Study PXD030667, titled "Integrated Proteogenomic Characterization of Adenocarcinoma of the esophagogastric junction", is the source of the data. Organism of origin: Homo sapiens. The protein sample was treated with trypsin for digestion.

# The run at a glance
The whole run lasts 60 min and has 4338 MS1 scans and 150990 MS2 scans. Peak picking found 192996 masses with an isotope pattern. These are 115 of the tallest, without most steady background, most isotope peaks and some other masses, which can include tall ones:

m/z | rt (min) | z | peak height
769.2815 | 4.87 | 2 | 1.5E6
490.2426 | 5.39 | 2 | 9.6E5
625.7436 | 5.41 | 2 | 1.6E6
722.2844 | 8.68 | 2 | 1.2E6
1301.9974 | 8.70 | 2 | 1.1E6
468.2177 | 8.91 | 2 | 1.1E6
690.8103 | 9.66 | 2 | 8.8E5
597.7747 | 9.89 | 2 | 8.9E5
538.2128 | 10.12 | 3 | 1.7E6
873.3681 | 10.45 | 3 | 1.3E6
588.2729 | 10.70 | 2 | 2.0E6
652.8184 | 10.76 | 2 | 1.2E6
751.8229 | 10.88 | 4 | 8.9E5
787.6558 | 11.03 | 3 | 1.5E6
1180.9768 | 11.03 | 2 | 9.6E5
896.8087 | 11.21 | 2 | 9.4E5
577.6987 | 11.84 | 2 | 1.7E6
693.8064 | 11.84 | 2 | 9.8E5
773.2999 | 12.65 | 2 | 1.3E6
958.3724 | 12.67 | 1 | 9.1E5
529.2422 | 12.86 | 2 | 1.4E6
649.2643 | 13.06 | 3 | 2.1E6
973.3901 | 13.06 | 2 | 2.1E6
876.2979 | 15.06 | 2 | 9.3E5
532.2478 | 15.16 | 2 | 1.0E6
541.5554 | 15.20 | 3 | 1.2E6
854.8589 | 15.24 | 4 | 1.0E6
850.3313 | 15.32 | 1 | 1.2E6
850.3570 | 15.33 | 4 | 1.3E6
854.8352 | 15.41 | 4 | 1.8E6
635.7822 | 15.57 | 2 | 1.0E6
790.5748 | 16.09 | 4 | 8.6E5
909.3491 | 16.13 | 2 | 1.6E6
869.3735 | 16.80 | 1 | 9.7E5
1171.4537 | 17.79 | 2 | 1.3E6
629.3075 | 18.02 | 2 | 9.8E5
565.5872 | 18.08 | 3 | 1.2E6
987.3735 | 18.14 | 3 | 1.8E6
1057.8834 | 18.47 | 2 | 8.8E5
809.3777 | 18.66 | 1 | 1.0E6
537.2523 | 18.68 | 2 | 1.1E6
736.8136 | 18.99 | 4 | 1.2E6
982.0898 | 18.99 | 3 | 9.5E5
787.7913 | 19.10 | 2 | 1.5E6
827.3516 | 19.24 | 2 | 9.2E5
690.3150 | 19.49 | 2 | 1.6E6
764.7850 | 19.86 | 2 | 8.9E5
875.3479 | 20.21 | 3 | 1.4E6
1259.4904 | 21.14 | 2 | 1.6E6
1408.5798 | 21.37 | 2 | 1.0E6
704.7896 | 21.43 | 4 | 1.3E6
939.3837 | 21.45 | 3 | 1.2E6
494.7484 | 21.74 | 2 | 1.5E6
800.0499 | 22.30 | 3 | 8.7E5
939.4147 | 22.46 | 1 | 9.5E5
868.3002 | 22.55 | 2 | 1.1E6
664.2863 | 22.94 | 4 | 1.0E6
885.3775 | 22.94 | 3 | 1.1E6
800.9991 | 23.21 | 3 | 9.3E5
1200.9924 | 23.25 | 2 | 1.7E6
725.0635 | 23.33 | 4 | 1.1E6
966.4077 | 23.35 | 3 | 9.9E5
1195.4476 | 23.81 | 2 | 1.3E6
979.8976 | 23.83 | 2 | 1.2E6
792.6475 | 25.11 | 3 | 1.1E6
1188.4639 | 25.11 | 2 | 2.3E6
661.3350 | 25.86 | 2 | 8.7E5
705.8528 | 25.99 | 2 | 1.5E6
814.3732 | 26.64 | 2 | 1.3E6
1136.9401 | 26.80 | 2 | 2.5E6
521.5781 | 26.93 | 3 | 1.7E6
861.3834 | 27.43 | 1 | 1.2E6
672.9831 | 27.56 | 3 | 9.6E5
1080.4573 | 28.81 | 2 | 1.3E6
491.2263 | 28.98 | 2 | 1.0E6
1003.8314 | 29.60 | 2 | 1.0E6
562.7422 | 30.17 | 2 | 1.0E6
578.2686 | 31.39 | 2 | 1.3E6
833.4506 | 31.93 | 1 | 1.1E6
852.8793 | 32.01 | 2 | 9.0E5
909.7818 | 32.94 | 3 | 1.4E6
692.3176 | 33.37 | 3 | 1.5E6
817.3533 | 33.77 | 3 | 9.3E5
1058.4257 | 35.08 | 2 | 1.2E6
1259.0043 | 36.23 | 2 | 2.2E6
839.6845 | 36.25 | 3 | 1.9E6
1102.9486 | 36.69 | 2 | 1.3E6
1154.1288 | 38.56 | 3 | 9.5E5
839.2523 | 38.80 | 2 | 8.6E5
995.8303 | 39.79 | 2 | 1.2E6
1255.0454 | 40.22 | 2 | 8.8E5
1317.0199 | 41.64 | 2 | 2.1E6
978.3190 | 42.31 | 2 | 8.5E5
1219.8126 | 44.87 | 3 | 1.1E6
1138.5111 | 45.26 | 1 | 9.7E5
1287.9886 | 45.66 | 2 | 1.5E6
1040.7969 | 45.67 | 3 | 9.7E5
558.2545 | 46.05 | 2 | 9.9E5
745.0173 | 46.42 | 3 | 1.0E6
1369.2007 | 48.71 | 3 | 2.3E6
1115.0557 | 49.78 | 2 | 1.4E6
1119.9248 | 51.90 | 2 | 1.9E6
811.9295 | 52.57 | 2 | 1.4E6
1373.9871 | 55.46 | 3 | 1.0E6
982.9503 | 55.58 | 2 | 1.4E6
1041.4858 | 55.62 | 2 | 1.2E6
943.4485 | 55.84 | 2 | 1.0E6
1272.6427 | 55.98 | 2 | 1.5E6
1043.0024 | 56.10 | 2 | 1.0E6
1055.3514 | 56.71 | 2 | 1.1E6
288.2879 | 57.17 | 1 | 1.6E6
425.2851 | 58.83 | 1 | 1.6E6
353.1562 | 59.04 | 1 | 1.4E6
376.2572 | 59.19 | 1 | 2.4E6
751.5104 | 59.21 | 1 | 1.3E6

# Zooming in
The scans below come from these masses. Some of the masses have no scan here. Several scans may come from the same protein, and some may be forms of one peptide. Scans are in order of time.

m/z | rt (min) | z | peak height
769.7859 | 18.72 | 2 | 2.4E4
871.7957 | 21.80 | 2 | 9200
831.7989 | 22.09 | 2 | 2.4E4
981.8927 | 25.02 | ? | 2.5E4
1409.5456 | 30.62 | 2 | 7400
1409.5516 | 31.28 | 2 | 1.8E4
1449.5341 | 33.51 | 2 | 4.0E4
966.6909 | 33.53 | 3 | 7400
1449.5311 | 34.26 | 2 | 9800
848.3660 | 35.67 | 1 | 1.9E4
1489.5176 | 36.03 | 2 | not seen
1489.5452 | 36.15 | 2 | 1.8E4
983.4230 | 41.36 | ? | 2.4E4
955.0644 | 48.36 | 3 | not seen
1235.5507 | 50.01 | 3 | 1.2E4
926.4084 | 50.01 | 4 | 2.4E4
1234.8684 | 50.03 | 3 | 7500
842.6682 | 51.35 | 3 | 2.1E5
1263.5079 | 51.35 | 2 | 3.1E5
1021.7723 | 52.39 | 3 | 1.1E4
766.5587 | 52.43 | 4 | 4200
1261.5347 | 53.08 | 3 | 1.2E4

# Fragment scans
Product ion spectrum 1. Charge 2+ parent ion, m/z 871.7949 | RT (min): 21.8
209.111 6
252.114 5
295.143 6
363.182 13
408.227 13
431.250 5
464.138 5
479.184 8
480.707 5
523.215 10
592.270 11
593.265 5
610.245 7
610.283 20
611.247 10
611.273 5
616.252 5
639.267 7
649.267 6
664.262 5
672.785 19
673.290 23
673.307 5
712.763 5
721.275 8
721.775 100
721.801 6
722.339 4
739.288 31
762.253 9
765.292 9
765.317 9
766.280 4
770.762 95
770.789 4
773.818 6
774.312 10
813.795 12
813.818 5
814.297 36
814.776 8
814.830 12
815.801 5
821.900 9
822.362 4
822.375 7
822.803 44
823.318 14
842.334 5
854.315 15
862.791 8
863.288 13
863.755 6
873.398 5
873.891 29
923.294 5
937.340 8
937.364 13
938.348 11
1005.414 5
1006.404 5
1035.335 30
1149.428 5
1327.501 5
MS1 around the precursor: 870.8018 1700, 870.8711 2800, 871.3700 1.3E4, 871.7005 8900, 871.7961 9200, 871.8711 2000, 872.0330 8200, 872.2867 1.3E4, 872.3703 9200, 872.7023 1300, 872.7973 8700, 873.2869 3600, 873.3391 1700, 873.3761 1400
Top candidate: DSPQS(ph)LT(ph)DESC(cam)SEK
Probability correct: 0.99
Also possible: nothing close
Source protein: Melanophilin (MLPH, Q9BV36)
Ion assignments: y3 = 363.182, y4 = 523.215, y5 = 610.245, y6 = 739.288, y7 = 854.315, y8 = 1035.335, y12^2 = 770.762, y6-18 = 721.275, y12-98^2 = 721.775, y12-17^2 = 762.253, y13-98^2 = 765.292, b6-98 = 610.283, prec-98^2 = 822.803, prec-18^2 = 862.791, ESC(cam)S internal = 464.138, prec-18^2 13C = 863.288

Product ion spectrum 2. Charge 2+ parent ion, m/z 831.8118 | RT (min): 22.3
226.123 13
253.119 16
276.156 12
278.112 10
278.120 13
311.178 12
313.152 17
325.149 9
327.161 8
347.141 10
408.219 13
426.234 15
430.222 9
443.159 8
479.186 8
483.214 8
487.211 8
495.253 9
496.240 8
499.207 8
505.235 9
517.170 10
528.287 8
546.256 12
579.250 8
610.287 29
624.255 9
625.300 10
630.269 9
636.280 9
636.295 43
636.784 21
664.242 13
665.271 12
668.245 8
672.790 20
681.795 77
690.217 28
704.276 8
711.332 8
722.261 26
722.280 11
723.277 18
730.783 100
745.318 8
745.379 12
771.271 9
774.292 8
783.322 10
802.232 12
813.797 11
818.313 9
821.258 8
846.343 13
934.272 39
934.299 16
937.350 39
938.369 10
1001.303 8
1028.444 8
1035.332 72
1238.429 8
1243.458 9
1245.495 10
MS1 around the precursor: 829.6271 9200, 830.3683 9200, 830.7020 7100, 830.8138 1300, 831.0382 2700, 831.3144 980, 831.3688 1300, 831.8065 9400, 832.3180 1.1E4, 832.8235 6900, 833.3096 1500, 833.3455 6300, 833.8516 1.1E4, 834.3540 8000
Top candidate: DSPQSLTDESC(cam)S(ph)EK
Probability correct: 0.70
Also possible: DSPQSLTDES(ph)C(cam)SEK - 0.25
Source protein: Melanophilin (MLPH, Q9BV36)
Ion assignments (top candidate): y2 = 276.156, y3 = 443.159, y5 = 690.217, y7 = 934.299, y8 = 1035.332, y12^2 = 730.783, y13^2 = 774.292, y6-17 = 802.232, y8-98 = 937.350, y12-98^2 = 681.795, y12-17^2 = 722.280, b6-18 = 610.287, b7-18 = 711.332, SPQ internal = 313.152, PQSL internal = 426.234

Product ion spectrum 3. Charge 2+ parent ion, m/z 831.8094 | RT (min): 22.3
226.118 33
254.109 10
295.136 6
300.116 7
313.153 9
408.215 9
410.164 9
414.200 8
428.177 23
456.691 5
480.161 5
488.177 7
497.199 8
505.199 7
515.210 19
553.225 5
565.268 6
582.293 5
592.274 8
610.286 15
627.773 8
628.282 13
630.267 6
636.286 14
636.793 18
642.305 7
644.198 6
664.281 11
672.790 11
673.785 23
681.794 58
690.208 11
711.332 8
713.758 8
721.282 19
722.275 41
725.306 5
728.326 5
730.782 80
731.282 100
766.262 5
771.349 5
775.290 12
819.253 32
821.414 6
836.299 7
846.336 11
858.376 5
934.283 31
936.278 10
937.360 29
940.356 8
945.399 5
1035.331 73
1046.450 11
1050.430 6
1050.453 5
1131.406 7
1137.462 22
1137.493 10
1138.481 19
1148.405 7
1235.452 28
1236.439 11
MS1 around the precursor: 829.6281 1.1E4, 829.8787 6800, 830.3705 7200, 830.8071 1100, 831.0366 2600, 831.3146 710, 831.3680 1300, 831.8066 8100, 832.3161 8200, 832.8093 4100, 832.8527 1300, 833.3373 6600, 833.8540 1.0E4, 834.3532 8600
Top candidate: DSPQSLTDESC(cam)S(ph)EK
Probability correct: 0.70
Also possible: DSPQSLTDES(ph)C(cam)SEK - 0.25
Source protein: Melanophilin (MLPH, Q9BV36)
Ion assignments (top candidate): y5 = 690.208, y6 = 819.253, y7 = 934.283, y8 = 1035.331, y9 = 1148.405, y10 = 1235.452, y12^2 = 730.782, b3 = 300.116, b4 = 428.177, b5 = 515.210, b6 = 628.282, y4-98 = 505.199, y6-98 = 721.282, y7-98 = 836.299, y8-98 = 937.360, y9-98 = 1050.430, y9-17 = 1131.406, y10-98 = 1137.462, y12-98^2 = 681.794, y12-17^2 = 722.275, y13-98^2 = 725.306, b4-18 = 410.164, b5-18 = 497.199, b6-18 = 610.286, b7-18 = 711.332, PQ internal = 226.118, PQSLTD internal = 642.305, y12^2 13C = 731.282

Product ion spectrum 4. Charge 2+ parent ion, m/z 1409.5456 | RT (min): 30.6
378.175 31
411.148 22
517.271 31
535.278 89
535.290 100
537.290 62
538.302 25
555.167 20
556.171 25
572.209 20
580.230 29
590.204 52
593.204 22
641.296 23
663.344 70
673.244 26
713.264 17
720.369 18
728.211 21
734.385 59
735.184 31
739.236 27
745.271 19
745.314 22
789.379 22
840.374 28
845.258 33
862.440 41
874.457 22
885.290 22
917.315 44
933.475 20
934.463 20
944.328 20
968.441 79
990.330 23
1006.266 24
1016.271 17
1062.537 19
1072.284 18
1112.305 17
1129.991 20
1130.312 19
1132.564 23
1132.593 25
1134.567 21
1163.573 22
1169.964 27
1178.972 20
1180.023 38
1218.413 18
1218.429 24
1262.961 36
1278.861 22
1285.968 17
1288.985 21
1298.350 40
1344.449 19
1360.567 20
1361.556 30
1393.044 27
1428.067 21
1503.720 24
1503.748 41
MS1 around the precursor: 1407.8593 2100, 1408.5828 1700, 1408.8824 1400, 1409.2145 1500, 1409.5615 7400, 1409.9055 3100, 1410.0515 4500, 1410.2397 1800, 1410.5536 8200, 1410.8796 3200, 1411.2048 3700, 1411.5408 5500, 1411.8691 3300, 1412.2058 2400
Top candidate: SGDSDQT(ph)DEDGEPGSEAQAQAQPFGSK
Probability correct: 0.50
Also possible: S(ph)GDSDQTDEDGEPGSEAQAQAQPFGSK - 0.30; SGDS(ph)DQTDEDGEPGSEAQAQAQPFGSK - 0.05
Source protein: Melanophilin (MLPH, Q9BV36)
Ion assignments (top candidate): y5 = 535.290, y6 = 663.344, y7 = 734.385, y8 = 862.440, y9 = 933.475, y11 = 1132.564, y22^2 = 1178.972, b6 = 590.204, b10 = 1130.312, y5-18 = 517.271, y22-98^2 = 1129.991, y22-18^2 = 1169.964, b7-98 = 673.244, b9-98 = 917.315, b10-18 = 1112.305, b12-98 = 1218.413, prec-98^2 = 1360.567

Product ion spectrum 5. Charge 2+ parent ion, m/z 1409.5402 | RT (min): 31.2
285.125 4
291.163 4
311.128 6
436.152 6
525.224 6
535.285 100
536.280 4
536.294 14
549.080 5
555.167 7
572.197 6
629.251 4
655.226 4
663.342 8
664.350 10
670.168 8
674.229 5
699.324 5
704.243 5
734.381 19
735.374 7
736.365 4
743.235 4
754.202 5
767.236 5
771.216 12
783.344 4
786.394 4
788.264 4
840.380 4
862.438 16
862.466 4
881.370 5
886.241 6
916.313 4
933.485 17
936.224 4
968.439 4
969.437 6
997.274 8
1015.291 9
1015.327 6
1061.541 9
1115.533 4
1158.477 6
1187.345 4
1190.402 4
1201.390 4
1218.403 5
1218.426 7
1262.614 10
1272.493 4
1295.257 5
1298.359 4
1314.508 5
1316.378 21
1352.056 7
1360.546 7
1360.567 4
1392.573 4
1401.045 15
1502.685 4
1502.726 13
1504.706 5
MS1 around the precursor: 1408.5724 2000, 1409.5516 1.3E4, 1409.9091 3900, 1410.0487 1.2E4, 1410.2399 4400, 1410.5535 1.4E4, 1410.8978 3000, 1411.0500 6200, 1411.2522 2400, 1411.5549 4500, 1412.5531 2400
Top candidate: S(ph)GDSDQTDEDGEPGSEAQAQAQPFGSK
Probability correct: 0.50
Also possible: SGDS(ph)DQTDEDGEPGSEAQAQAQPFGSK - 0.50
Source protein: Melanophilin (MLPH, Q9BV36)
Ion assignments (top candidate): y3 = 291.163, y5 = 535.285, y6 = 663.342, y7 = 734.381, y8 = 862.438, y9 = 933.485, y10 = 1061.541, y15 = 1502.726, b6 = 670.168, b7 = 771.216, b8 = 886.241, b9 = 1015.291, b11 = 1187.345, b12 = 1316.378, y11-17 = 1115.533, b6-98 = 572.197, b7-17 = 754.202, b8-98 = 788.264, b9-18 = 997.274, b12-98 = 1218.403, b12-18 = 1298.359, prec-98^2 = 1360.567, prec-17^2 = 1401.045

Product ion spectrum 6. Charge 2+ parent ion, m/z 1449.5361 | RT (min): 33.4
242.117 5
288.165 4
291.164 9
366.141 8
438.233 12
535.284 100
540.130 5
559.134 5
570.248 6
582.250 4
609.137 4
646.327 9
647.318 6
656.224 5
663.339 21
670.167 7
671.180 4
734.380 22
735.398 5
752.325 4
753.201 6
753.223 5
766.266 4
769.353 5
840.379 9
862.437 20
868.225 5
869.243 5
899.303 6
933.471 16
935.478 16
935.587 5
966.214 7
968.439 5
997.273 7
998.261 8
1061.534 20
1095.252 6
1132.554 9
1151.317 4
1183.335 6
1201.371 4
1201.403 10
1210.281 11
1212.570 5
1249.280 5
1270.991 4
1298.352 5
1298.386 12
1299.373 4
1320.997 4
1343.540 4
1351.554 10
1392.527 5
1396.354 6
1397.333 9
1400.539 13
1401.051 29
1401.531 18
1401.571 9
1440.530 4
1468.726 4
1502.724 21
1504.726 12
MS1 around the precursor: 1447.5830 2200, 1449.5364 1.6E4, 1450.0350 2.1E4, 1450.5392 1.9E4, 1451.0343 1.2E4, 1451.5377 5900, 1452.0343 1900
Top candidate: SGDS(ph)DQT(ph)DEDGEPGSEAQAQAQPFGSK
Probability correct: 0.50
Also possible: S(ph)GDSDQT(ph)DEDGEPGSEAQAQAQPFGSK - 0.30; S(ph)GDS(ph)DQTDEDGEPGSEAQAQAQPFGSK - 0.15
Source protein: Melanophilin (MLPH, Q9BV36)
Ion assignments (top candidate): y3 = 291.164, y4 = 438.233, y5 = 535.284, y6 = 663.339, y7 = 734.380, y8 = 862.437, y9 = 933.471, y10 = 1061.534, y11 = 1132.554, y15 = 1502.724, b6 = 670.167, b8 = 966.214, b9 = 1095.252, b10 = 1210.281, b12 = 1396.354, y24-98^2 = 1270.991, b7-98 = 753.201, b8-98 = 868.225, b9-98 = 997.273, b11-18 = 1249.280, b12-98 = 1298.352, prec-98^2 = 1400.539, prec-18^2 = 1440.530, DQT(ph)D internal = 540.130, PGSEAQ internal = 570.248, prec-98^2 13C = 1401.051

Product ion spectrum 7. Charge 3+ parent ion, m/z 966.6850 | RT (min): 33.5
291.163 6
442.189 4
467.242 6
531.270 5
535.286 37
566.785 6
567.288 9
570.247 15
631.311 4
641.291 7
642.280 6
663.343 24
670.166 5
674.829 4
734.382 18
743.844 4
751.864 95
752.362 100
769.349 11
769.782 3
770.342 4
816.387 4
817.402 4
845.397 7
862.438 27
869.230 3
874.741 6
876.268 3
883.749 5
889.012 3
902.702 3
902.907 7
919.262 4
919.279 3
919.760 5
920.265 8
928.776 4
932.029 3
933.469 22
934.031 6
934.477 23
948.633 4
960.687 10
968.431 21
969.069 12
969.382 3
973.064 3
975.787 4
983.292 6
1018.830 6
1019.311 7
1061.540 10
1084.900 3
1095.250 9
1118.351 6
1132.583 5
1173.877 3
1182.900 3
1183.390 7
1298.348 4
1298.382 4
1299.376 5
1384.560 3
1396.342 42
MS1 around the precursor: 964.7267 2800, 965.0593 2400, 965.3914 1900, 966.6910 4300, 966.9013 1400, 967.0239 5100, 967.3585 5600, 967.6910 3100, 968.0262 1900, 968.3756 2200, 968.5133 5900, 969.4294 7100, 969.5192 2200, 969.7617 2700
Top candidate: S(ph)GDSDQT(ph)DEDGEPGSEAQAQAQPFGSK
Probability correct: 0.50
Also possible: SGDS(ph)DQT(ph)DEDGEPGSEAQAQAQPFGSK - 0.25; S(ph)GDS(ph)DQTDEDGEPGSEAQAQAQPFGSK - 0.25
Source protein: Melanophilin (MLPH, Q9BV36)
Ion assignments (top candidate): y3 = 291.163, y5 = 535.286, y6 = 663.343, y7 = 734.382, y8 = 862.438, y9 = 933.469, y9^2 = 467.242, y10 = 1061.540, y10^2 = 531.270, y11 = 1132.583, y11^2 = 566.785, y12^2 = 631.311, y13^2 = 674.829, y15^2 = 751.864, y16^2 = 816.387, b6 = 670.166, b9 = 1095.250, b12 = 1396.342, b12-98 = 1298.382, prec-98^3 = 934.031, prec-18^3 = 960.687, PGSEA internal = 442.189, PGSEAQ internal = 570.247, y11^2 13C = 567.288, y15^2 13C = 752.362, y9 13C = 934.477, b12-98 13C = 1299.376

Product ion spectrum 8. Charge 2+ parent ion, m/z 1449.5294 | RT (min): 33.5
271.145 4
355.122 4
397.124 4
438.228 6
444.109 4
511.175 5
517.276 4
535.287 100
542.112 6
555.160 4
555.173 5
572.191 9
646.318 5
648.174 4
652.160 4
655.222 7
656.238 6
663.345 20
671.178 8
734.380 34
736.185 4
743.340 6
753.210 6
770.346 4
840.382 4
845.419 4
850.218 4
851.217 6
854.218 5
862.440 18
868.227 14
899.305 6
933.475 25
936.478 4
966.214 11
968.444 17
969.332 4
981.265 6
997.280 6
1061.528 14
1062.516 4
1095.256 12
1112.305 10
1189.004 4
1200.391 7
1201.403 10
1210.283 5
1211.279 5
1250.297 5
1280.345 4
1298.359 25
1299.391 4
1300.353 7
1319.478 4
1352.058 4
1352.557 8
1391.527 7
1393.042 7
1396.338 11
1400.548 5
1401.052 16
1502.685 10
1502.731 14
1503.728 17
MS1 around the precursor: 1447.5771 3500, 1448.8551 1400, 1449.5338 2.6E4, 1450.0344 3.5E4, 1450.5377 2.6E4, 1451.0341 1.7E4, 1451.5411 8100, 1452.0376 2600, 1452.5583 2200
Top candidate: S(ph)GDSDQT(ph)DEDGEPGSEAQAQAQPFGSK
Probability correct: 0.50
Also possible: SGDS(ph)DQT(ph)DEDGEPGSEAQAQAQPFGSK - 0.40; S(ph)GDS(ph)DQTDEDGEPGSEAQAQAQPFGSK - 0.05
Source protein: Melanophilin (MLPH, Q9BV36)
Ion assignments (top candidate): y4 = 438.228, y5 = 535.287, y6 = 663.345, y7 = 734.380, y8 = 862.440, y9 = 933.475, y10 = 1061.528, y15 = 1502.731, b5 = 542.112, b8 = 966.214, b9 = 1095.256, b10 = 1210.283, b12 = 1396.338, y5-18 = 517.276, y6-17 = 646.318, y8-17 = 845.419, y15-17^2 = 743.340, b6-98 = 572.191, b6-18 = 652.160, b7-98 = 753.210, b8-98 = 868.227, b9-98 = 997.280, b10-98 = 1112.305, b12-98 = 1298.359, prec-98^2 = 1400.548, b10 13C = 1211.279, prec-98^2 13C = 1401.052, y15 13C = 1503.728

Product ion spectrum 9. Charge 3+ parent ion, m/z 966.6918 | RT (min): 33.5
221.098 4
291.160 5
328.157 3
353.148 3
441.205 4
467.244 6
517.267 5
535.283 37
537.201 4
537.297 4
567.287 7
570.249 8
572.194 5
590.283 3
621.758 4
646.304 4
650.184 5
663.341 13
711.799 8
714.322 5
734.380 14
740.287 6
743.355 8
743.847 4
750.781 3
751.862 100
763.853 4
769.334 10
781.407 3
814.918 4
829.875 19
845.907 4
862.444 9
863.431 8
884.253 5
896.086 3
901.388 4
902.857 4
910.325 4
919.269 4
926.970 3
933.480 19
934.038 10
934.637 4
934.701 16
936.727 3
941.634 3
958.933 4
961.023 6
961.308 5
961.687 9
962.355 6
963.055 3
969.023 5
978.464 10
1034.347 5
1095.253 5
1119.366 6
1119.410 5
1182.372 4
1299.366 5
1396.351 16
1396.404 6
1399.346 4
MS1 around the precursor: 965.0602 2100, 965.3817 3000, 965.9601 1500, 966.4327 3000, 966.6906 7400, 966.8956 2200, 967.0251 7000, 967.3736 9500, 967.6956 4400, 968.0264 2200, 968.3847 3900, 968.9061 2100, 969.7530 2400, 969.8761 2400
Top candidate: S(ph)GDSDQT(ph)DEDGEPGSEAQAQAQPFGSK
Probability correct: 0.45
Also possible: SGDS(ph)DQT(ph)DEDGEPGSEAQAQAQPFGSK - 0.40; S(ph)GDS(ph)DQTDEDGEPGSEAQAQAQPFGSK - 0.05
Source protein: Melanophilin (MLPH, Q9BV36)
Ion assignments (top candidate): y5 = 535.283, y6 = 663.341, y7 = 734.380, y8 = 862.444, y9 = 933.480, y9^2 = 467.244, y15^2 = 751.862, b9 = 1095.253, b12 = 1396.351, y5-18 = 517.267, y15-17^2 = 743.355, b6-98 = 572.194, prec-98^3 = 934.038, prec-17^3 = 961.023, PGSEAQ internal = 570.249

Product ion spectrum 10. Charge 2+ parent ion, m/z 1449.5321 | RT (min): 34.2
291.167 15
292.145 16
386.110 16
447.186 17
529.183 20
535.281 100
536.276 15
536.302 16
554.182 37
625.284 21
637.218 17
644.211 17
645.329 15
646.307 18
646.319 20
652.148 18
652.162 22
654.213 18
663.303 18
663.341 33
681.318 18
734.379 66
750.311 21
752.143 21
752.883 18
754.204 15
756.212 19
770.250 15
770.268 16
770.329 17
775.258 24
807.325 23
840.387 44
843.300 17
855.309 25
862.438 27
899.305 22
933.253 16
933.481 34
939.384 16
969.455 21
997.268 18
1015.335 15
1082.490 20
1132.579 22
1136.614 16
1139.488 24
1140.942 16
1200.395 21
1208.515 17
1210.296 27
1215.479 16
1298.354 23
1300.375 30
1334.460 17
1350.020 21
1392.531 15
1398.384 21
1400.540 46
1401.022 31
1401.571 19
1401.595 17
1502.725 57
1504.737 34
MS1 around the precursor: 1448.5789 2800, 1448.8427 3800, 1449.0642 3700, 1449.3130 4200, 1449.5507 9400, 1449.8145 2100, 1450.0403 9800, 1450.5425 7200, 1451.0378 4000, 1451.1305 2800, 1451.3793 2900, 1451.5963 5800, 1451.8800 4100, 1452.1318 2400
Top candidate: S(ph)GDS(ph)DQTDEDGEPGSEAQAQAQPFGSK
Probability correct: 0.75
Also possible: S(ph)GDSDQT(ph)DEDGEPGSEAQAQAQPFGSK - 0.10
Source protein: Melanophilin (MLPH, Q9BV36)
Ion assignments (top candidate): y3 = 291.167, y5 = 535.281, y6 = 663.341, y7 = 734.379, y8 = 862.438, y9 = 933.481, y11 = 1132.579, y15 = 1502.725, b10 = 1210.296, y6-18 = 645.329, y6-17 = 646.319, b6-98 = 652.162, b9-98 = 997.268, b12-98 = 1298.354, prec-98^2 = 1400.540

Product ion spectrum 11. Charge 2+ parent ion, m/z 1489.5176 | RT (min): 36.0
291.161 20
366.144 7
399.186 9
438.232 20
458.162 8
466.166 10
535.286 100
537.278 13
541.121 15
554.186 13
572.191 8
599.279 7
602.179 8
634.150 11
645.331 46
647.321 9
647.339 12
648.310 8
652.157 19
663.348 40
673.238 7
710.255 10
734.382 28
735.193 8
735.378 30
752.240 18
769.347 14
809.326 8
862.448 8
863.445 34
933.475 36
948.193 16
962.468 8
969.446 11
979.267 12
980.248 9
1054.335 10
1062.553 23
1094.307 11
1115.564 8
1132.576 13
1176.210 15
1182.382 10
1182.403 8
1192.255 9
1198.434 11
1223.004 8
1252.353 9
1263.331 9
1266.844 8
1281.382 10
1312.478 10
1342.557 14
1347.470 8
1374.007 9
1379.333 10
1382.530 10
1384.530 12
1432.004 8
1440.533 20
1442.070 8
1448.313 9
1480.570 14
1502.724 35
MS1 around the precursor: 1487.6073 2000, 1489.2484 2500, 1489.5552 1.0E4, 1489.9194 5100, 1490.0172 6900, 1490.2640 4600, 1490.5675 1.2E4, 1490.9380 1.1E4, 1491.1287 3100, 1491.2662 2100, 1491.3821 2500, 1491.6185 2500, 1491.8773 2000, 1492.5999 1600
Top candidate: S(ph)GDS(ph)DQT(ph)DEDGEPGSEAQAQAQPFGSK
Probability correct: 0.85
Also possible: nothing close
Source protein: Melanophilin (MLPH, Q9BV36)
Ion assignments: y3 = 291.161, y4 = 438.232, y5 = 535.286, y6 = 663.348, y7 = 734.382, y8 = 862.448, y9 = 933.475, y11 = 1132.576, y15 = 1502.724, y6-18 = 645.331, y11-17 = 1115.564, b6-98 = 652.157, b8-98 = 948.193, b10-98 = 1192.255, prec-98^2 = 1440.533, T(ph)DED internal = 541.121

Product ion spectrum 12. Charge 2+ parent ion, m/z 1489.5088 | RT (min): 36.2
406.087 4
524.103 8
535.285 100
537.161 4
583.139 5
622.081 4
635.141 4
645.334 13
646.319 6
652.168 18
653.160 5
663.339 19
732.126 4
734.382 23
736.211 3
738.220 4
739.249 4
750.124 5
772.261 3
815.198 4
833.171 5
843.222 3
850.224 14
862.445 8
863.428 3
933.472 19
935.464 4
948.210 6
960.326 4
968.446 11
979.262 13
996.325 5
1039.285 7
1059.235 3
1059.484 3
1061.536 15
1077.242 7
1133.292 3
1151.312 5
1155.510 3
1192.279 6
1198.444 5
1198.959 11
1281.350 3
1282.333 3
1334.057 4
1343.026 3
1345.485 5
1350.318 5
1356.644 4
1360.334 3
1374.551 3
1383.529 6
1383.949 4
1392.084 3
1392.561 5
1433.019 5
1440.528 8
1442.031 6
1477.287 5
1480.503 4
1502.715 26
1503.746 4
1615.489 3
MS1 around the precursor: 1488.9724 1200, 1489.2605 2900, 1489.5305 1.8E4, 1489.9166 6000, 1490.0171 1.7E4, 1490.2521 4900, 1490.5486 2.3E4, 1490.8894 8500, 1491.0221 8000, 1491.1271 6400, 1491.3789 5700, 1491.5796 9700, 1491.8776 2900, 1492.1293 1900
The same precursor as scan 11 and at about the same time. The peaks in common include scan 11's y5, y6, y7, y8, y9 and y15.
Top candidate: S(ph)GDS(ph)DQT(ph)DEDGEPGSEAQAQAQPFGSK
Probability correct: 0.90
Also possible: nothing close
Source protein: Melanophilin (MLPH, Q9BV36)
Ion assignments: y5 = 535.285, y6 = 663.339, y7 = 734.382, y8 = 862.445, y9 = 933.472, y10 = 1061.536, y15 = 1502.715, b5 = 622.081, b6 = 750.124, y6-18 = 645.334, y6-17 = 646.319, b5-98 = 524.103, b6-98 = 652.168, b6-18 = 732.126, b7-98 = 833.171, b8-98 = 948.210, b9-98 = 1077.242, b10-98 = 1192.279, prec-98^2 = 1440.528, prec-18^2 = 1480.503

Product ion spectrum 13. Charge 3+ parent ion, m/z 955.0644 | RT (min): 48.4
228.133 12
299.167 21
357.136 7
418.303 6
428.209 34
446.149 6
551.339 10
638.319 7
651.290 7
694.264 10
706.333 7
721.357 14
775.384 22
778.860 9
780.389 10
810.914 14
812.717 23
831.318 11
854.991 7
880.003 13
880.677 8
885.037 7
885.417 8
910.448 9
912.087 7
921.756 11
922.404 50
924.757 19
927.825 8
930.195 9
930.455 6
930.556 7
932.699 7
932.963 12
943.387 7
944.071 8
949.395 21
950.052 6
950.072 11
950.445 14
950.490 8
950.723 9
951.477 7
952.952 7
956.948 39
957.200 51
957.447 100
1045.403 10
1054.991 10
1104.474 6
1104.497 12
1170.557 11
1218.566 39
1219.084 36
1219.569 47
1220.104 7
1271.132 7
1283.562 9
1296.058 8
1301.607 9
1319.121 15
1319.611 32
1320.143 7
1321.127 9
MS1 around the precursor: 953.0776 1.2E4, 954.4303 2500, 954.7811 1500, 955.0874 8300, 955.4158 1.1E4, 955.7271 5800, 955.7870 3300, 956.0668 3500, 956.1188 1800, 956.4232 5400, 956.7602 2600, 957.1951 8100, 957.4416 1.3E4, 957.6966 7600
Top candidate: LLS(ph)VHDFDFEGDSDDSTQPQGHSLH
Probability correct: 0.25
Also possible: LLSVHDFDFEGDSDDS(ph)TQPQGHSLH - 0.15; LLSVHDFDFEGDS(ph)DDSTQPQGHSLH - 0.10; LLSVHDFDFEGDSDDST(ph)QPQGHSLH - 0.05
Source protein: Melanophilin (MLPH, Q9BV36), if the peptide is right
Ion assignments (top candidate): y7 = 775.384, y8-18 = 885.417, prec-98^3 = 922.404, prec-17^3 = 949.395

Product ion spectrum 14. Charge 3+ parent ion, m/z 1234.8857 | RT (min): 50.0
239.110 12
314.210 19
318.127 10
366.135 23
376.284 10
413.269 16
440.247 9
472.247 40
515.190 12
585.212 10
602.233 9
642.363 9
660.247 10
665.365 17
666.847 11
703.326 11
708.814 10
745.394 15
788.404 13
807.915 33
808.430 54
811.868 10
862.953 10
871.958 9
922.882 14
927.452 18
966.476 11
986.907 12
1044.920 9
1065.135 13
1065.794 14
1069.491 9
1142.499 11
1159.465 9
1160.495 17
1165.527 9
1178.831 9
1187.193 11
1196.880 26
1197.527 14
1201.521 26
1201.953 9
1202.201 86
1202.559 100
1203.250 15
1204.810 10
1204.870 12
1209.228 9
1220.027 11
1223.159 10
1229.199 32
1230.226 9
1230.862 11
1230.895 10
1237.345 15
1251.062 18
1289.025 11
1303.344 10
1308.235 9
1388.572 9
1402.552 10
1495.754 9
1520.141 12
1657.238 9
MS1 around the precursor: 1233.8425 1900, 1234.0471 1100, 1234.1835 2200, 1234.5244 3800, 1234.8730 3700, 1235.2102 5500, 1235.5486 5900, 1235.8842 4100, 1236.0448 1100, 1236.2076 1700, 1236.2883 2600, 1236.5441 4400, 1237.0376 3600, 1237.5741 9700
Top candidate: LLSVHDFDFEGDS(ph)DDSTQPQGHSLHLSSVPEAR
Probability correct: 0.45
Also possible: LLSVHDFDFEGDSDDS(ph)TQPQGHSLHLSSVPEAR - 0.25; LLSVHDFDFEGDSDDST(ph)QPQGHSLHLSSVPEAR - 0.15
Source protein: Melanophilin (MLPH, Q9BV36)
Ion assignments (top candidate): y4 = 472.247, y7 = 745.394, y12^2 = 666.847, y15^2 = 807.915, y16^2 = 871.958, y25^2 = 1388.572, b3 = 314.210, b4 = 413.269, b6 = 665.365, b8 = 927.452, b18^2 = 1044.920, y16-18^2 = 862.953, y23-98^2 = 1201.521, b23-18^2 = 1289.025, prec-98^3 = 1202.201, prec-17^3 = 1229.199

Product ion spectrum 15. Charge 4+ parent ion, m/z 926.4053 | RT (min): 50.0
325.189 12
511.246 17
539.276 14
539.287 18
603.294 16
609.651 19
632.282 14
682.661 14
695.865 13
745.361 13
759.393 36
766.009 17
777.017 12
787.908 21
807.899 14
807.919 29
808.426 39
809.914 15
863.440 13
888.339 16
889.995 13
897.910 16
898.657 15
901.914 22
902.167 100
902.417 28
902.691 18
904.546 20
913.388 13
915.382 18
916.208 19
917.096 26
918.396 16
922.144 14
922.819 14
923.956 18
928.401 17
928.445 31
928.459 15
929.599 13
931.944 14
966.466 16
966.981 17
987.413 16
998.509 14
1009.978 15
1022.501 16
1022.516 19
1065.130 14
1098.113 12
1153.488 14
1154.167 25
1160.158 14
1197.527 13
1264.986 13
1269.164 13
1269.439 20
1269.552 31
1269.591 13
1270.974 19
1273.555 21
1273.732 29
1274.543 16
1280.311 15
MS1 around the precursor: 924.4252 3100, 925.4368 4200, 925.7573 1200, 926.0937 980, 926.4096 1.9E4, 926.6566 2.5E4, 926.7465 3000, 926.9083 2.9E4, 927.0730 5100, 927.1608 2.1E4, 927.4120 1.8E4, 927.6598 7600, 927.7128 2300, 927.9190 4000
Top candidate: LLS(ph)VHDFDFEGDSDDSTQPQGHSLHLSSVPEAR
Probability correct: 0.25
Also possible: LLSVHDFDFEGDS(ph)DDSTQPQGHSLHLSSVPEAR - 0.10; LLSVHDFDFEGDSDDS(ph)TQPQGHSLHLSSVPEAR - 0.05
Source protein: Melanophilin (MLPH, Q9BV36), if the peptide is right
Ion assignments (top candidate): y14^2 = 759.393, y15^2 = 807.919, y19^3 = 682.661, y16-17^2 = 863.440, prec-98^4 = 901.914, prec-17^4 = 922.144, y15^2 13C = 808.426

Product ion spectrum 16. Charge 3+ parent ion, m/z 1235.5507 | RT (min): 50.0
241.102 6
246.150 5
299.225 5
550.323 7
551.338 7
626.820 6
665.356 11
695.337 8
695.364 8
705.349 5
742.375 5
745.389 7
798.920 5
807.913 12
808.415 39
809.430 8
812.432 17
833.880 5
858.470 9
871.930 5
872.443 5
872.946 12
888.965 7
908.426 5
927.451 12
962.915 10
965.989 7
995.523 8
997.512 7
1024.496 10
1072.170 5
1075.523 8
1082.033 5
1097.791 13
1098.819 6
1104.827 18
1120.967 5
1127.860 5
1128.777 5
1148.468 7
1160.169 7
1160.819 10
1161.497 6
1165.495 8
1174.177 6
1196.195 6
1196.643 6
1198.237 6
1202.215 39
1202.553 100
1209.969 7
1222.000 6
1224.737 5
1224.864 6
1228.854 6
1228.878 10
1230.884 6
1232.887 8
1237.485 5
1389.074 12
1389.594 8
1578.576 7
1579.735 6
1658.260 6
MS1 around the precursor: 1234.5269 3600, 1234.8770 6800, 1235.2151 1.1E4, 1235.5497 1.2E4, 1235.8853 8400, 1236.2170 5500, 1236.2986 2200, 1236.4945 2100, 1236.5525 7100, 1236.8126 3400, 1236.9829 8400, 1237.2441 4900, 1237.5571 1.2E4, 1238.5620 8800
Top candidate: LLSVHDFDFEGDS(ph)DDSTQPQGHSLHLSSVPEAR at M+2
Probability correct: 0.75
Also possible: nothing close
Source protein: Melanophilin (MLPH, Q9BV36), if the peptide is right
Ion assignments: y7 = 745.389, y8 = 858.470, y9 = 995.523, y13^2 = 695.364, y15^2 = 807.913, y18^2 = 965.989, b6 = 665.356, b7 = 812.432, b8 = 927.451, y15-18^2 = 798.920, b20-18^2 = 1148.468, prec-98^3 = 1202.215, prec-18^3 = 1228.878, y15^2 13C = 808.415, prec-98^3 13C = 1202.553

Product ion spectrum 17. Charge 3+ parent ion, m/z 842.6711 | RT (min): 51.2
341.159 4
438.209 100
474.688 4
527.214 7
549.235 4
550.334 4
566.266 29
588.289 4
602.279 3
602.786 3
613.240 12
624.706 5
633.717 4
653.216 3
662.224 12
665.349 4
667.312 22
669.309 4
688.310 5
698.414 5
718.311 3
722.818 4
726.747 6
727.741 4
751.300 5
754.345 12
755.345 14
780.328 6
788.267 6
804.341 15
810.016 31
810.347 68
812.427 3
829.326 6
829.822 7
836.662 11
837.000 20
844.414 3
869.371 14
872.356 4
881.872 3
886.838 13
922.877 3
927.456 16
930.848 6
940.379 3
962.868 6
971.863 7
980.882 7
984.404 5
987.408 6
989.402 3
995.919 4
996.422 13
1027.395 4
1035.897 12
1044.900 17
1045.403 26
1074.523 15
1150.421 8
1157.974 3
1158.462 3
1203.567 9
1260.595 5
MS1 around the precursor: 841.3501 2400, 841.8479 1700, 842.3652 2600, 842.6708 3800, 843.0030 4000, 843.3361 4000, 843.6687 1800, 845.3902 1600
Top candidate: LLSVHDFDFEGDS(ph)DDSTQPQGH
Probability correct: 0.99
Also possible: nothing close
Source protein: Melanophilin (MLPH, Q9BV36)
Ion assignments: y3 = 341.159, y4 = 438.209, y5 = 566.266, y6 = 667.312, y7 = 754.345, y8 = 869.371, y9 = 984.404, y11^2 = 633.717, y12^2 = 662.224, y13^2 = 726.747, y20^2 = 1150.421, b5 = 550.334, b7 = 812.427, b8 = 927.456, b9 = 1074.523, b10 = 1203.567, b10^2 = 602.279, b11 = 1260.595, b12^2 = 688.310, b14^2 = 829.326, b15^2 = 886.838, b17^2 = 980.882, b18^2 = 1044.900, y5-17 = 549.235, y10-98^2 = 527.214, y11-18^2 = 624.706, y12-98^2 = 613.240, y12-18^2 = 653.216, y14-98^2 = 751.300, y21-98^2 = 1157.974, b13-98^2 = 722.818, b14-98^2 = 780.328, b17-18^2 = 971.863, b18-98^2 = 995.919, b18-18^2 = 1035.897, prec-98^3 = 810.016, prec-18^3 = 836.662, prec-17^3 = 837.000, b10^2 13C = 602.786, prec-98^3 13C = 810.347, b14^2 13C = 829.822, b18^2 13C = 1045.403

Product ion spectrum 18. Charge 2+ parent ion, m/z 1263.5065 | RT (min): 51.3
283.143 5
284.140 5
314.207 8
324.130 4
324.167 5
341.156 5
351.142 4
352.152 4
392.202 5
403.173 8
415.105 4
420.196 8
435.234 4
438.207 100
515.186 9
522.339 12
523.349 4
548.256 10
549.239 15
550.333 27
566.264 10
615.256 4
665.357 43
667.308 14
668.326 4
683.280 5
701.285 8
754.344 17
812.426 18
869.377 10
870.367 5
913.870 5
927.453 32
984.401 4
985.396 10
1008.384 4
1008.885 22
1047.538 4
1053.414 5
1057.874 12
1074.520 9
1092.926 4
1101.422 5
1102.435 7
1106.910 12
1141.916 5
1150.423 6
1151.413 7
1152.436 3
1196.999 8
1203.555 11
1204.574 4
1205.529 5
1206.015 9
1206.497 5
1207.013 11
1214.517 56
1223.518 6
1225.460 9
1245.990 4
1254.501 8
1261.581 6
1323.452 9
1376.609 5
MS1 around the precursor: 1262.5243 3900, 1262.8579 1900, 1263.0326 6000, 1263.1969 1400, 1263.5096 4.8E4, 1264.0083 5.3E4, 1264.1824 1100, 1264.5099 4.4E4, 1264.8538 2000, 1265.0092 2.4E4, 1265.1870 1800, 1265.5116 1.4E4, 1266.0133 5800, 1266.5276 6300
Same neutral mass as scan 17, in a different charge state and at about the same time. The peaks in common include that scan's y3, y4, y5, y6, y7, y8, y9 and y20^2.
Top candidate: LLSVHDFDFEGDS(ph)DDSTQPQGH
Probability correct: 0.99
Also possible: nothing close
Source protein: Melanophilin (MLPH, Q9BV36)
Ion assignments: y3 = 341.156, y4 = 438.207, y5 = 566.264, y6 = 667.308, y7 = 754.344, y8 = 869.377, y9 = 984.401, y10 = 1151.413, y12 = 1323.452, y19^2 = 1106.910, y20^2 = 1150.423, b3 = 314.207, b5 = 550.333, b6 = 665.357, b7 = 812.426, b8 = 927.453, b9 = 1074.520, b10 = 1203.555, y3-17 = 324.130, y4-18 = 420.196, y5-17 = 549.239, y10-98 = 1053.414, y12-98 = 1225.460, y18-98^2 = 1008.384, y20-98^2 = 1101.422, y20-17^2 = 1141.916, a5 = 522.339, prec-98^2 = 1214.517, prec-18^2 = 1254.501, SVH internal = 324.167, HDFD internal = 515.186

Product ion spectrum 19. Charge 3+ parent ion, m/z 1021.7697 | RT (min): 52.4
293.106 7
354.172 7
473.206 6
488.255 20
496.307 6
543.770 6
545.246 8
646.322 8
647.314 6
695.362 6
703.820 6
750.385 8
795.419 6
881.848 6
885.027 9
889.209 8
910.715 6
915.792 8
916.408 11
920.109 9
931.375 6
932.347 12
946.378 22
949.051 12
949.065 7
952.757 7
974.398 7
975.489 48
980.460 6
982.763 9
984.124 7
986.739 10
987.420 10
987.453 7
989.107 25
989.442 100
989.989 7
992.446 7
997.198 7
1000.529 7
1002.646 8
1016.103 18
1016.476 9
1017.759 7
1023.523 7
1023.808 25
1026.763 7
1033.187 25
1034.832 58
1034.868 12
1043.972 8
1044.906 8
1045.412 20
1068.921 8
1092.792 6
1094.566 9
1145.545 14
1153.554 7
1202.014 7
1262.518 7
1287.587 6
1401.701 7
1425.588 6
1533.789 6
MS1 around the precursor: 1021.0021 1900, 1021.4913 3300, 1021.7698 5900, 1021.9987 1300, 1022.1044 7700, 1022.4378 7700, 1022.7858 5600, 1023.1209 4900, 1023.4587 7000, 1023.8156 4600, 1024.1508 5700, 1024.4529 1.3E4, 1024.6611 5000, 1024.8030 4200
Top candidate: LLSVHDFDFEGDS(ph)DDSTQPQGHSLHLS
Probability correct: 0.30
Also possible: LLS(ph)VHDFDFEGDSDDSTQPQGHSLHLS - 0.25
Source protein: Melanophilin (MLPH, Q9BV36), if the peptide is right
Ion assignments (top candidate): y7 = 750.385, y9 = 975.489, y9^2 = 488.255, y12^2 = 646.322, y19^2 = 1068.921, y25^3 = 946.378, b18^2 = 1044.906, y10-17^2 = 543.770, prec-98^3 = 989.107, prec-17^3 = 1016.103

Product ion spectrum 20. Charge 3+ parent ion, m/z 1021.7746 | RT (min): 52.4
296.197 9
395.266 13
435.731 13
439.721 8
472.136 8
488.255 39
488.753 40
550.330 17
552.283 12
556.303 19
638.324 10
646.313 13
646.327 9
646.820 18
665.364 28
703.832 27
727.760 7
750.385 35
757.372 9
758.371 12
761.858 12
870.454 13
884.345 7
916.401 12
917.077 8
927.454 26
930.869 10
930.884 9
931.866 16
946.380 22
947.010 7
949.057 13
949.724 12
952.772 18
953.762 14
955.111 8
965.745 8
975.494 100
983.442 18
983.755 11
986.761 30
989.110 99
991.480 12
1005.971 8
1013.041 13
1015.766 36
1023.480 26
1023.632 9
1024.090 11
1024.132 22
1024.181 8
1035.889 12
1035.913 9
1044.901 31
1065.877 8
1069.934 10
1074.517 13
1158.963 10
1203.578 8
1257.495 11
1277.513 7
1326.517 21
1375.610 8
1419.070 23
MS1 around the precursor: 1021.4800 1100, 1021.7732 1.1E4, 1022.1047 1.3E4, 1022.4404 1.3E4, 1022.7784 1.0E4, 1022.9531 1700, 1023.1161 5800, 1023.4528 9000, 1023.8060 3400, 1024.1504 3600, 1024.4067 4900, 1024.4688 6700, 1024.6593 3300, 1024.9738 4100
Relative to scan 18, the neutral mass is about 537.30 Da heavier. Recurring here: scan 18's b5, b6, b8, b9 and b10. Moved by the same mass, divided by the ion's charge: scan 18's y4 to 975.494 (y9 here), y20^2 to 1419.070 (y25^2 here).
Top candidate: LLSVHDFDFEGDS(ph)DDSTQPQGHSLHLS
Probability correct: 0.90
Also possible: LLSVHDFDFEGDSDDS(ph)TQPQGHSLHLS - 0.05
Source protein: Melanophilin (MLPH, Q9BV36)
Ion assignments (top candidate): y5 = 556.303, y7 = 750.385, y8^2 = 439.721, y9 = 975.494, y9^2 = 488.255, y10^2 = 552.283, y12^2 = 646.327, y13^2 = 703.832, y17^2 = 930.869, y22^2 = 1257.495, y25^2 = 1419.070, y25^3 = 946.380, b5 = 550.330, b6 = 665.364, b8 = 927.454, b9 = 1074.517, b10 = 1203.578, b12 = 1375.610, b18^2 = 1044.901, b3-18 = 296.197, b4-18 = 395.266, b18-18^2 = 1035.913, prec-98^3 = 989.110, prec-18^3 = 1015.766, y9^2 13C = 488.753

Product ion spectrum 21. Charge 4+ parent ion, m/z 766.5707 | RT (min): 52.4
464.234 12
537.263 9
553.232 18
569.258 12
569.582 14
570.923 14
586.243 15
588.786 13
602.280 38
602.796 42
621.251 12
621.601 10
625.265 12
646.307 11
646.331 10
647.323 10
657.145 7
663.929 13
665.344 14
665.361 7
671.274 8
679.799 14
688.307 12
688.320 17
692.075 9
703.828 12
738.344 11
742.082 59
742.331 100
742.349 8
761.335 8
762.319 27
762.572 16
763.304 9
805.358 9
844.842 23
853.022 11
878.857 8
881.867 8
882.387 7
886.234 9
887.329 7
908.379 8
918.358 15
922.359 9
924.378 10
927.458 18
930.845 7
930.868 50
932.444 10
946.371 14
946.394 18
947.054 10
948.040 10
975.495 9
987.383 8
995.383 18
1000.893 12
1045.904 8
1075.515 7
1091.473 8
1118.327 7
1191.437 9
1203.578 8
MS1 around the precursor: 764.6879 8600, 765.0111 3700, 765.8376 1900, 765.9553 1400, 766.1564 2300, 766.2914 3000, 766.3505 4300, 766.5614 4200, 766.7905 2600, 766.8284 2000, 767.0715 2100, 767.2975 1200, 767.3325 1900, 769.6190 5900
The same neutral mass as scan 20, at another charge and at about the same time. Recurring here: scan 20's b6, b8, b10, y9, y12^2, y13^2, y17^2 and y25^3.
Top candidate: LLSVHDFDFEGDS(ph)DDSTQPQGHSLHLS
Probability correct: 0.70
Also possible: LLSVHDFDFEGDSDDS(ph)TQPQGHSLHLS - 0.10; LLSVHDFDFEGDSDDST(ph)QPQGHSLHLS - 0.05
Source protein: Melanophilin (MLPH, Q9BV36)
Ion assignments (top candidate): y9 = 975.495, y11^2 = 602.796, y12^2 = 646.331, y13^2 = 703.828, y14^2 = 761.335, y15^2 = 844.842, y17^2 = 930.868, y18^2 = 995.383, y18^3 = 663.929, y25^3 = 946.371, b6 = 665.361, b8 = 927.458, b8^2 = 464.234, b10 = 1203.578, b10^2 = 602.280, b12^2 = 688.307, y17-98^2 = 881.867, y17-17^2 = 922.359, y18-98^2 = 946.394, y21-17^2 = 1191.437, prec-98^4 = 742.082, prec-17^4 = 762.319, prec-98^4 13C = 742.331, prec-17^4 13C = 762.572

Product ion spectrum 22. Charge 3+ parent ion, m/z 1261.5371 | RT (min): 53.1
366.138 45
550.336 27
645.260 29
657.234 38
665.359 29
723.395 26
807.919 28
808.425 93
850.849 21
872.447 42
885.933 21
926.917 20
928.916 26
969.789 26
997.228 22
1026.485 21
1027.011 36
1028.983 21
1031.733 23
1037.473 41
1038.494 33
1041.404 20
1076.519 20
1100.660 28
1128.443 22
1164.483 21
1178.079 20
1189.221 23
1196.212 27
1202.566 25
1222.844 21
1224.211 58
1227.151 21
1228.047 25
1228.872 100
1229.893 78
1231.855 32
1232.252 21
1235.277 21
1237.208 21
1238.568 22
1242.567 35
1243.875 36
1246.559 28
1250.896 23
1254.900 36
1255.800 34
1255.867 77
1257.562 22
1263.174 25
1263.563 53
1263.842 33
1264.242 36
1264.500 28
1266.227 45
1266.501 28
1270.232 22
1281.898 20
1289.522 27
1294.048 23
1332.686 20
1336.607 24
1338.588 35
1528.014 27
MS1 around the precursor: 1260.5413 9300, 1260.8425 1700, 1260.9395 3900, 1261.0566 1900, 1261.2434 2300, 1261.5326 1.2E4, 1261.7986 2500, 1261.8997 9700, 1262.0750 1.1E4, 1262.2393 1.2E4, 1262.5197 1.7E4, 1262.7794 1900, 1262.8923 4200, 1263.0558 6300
Top candidate: LLSVHDFDFEGDS(ph)DDS(ph)TQPQGHSLHLSSVPEAR
Probability correct: 0.15
Also possible: LLSVHDFDFEGDSDDSTQPQGHSLHLS(ph)S(ph)VPEAR - 0.10; LLSVHDFDFEGDSDDSTQPQGHS(ph)LHLS(ph)SVPEAR - 0.10; LLSVHDFDFEGDS(ph)DDST(ph)QPQGHSLHLSSVPEAR - 0.05
Source protein: Melanophilin (MLPH, Q9BV36), if the peptide is right
Ion assignments (top candidate): y12 = 1332.686, y15^2 = 807.919, b5 = 550.336, b6 = 665.359, b11-18 = 1242.567, prec-98^3 = 1228.872, prec-17^3 = 1255.867

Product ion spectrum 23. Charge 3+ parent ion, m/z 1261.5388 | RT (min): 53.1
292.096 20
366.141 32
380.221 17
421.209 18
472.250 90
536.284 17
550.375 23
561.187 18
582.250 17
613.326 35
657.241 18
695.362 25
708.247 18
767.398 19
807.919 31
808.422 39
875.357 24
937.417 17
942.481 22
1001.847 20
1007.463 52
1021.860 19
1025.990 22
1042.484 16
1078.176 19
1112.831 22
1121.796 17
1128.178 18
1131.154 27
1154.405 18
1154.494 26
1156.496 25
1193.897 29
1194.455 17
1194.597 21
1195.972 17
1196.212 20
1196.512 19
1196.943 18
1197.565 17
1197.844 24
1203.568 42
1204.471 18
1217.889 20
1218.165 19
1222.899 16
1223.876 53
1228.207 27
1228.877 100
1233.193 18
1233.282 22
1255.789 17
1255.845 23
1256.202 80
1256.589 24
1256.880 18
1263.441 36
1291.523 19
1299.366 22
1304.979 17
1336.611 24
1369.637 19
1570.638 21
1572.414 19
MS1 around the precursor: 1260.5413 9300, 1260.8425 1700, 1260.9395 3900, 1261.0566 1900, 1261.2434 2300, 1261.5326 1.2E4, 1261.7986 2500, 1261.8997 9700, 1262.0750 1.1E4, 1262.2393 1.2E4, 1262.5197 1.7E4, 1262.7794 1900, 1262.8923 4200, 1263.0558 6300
Top candidate: LLS(ph)VHDFDFEGDS(ph)DDSTQPQGHSLHLSSVPEAR
Probability correct: 0.20
Also possible: LLS(ph)VHDFDFEGDSDDS(ph)TQPQGHSLHLSSVPEAR - 0.10; LLS(ph)VHDFDFEGDSDDST(ph)QPQGHSLHLSSVPEAR - 0.05
Source protein: Melanophilin (MLPH, Q9BV36), if the peptide is right
Ion assignments (top candidate): y4 = 472.250, y13^2 = 695.362, y15^2 = 807.919, b9 = 1154.494, prec-98^3 = 1228.877, prec-17^3 = 1255.845, y15^2 13C = 808.422

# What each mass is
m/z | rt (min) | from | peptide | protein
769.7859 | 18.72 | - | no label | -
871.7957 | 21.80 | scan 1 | DSPQS(ph)LT(ph)DESC(cam)SEK | MLPH
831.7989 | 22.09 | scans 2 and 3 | DSPQSLTDESC(cam)S(ph)EK (site uncertain) | MLPH
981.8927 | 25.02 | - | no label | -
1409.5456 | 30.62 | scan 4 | SGDSDQT(ph)DEDGEPGSEAQAQAQPFGSK (site uncertain) | MLPH
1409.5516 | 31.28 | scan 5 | S(ph)GDSDQTDEDGEPGSEAQAQAQPFGSK (site uncertain) | MLPH
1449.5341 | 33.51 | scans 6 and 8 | SGDS(ph)DQT(ph)DEDGEPGSEAQAQAQPFGSK (site uncertain) | MLPH
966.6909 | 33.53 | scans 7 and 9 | S(ph)GDSDQT(ph)DEDGEPGSEAQAQAQPFGSK (site uncertain) | MLPH
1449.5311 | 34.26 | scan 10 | S(ph)GDS(ph)DQTDEDGEPGSEAQAQAQPFGSK (site uncertain) | MLPH
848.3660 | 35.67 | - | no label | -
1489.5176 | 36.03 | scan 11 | S(ph)GDS(ph)DQT(ph)DEDGEPGSEAQAQAQPFGSK | MLPH
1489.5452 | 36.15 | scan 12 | S(ph)GDS(ph)DQT(ph)DEDGEPGSEAQAQAQPFGSK | MLPH
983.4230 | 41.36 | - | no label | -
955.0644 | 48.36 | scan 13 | LLS(ph)VHDFDFEGDSDDSTQPQGHSLH (only a guess) | MLPH, if the peptide is right
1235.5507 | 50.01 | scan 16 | LLSVHDFDFEGDS(ph)DDSTQPQGHSLHLSSVPEAR at M+2 (uncertain) | MLPH, if the peptide is right
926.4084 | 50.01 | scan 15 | LLS(ph)VHDFDFEGDSDDSTQPQGHSLHLSSVPEAR (only a guess) | MLPH, if the peptide is right
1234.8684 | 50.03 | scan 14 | LLSVHDFDFEGDS(ph)DDSTQPQGHSLHLSSVPEAR (site uncertain) | MLPH
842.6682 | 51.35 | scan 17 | LLSVHDFDFEGDS(ph)DDSTQPQGH | MLPH
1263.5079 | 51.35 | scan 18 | LLSVHDFDFEGDS(ph)DDSTQPQGH | MLPH
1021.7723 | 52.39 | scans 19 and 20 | LLSVHDFDFEGDS(ph)DDSTQPQGHSLHLS (site uncertain) | MLPH
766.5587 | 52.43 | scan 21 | LLSVHDFDFEGDS(ph)DDSTQPQGHSLHLS (site uncertain) | MLPH
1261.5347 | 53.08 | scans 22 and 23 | LLS(ph)VHDFDFEGDS(ph)DDSTQPQGHSLHLSSVPEAR (only a guess) | MLPH, if the peptide is right

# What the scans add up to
- Scans 1, 2, 3, 4, 5, 6, 7, 8, 9, 10, 11, 12, 14, 17, 18, 20 and 21: 5 peptides of Melanophilin (MLPH, Q9BV36). These scans cover residues 159-185 and 189-235 of its 600 residues. Scans 13, 15, 16, 19, 22 and 23 may belong here too.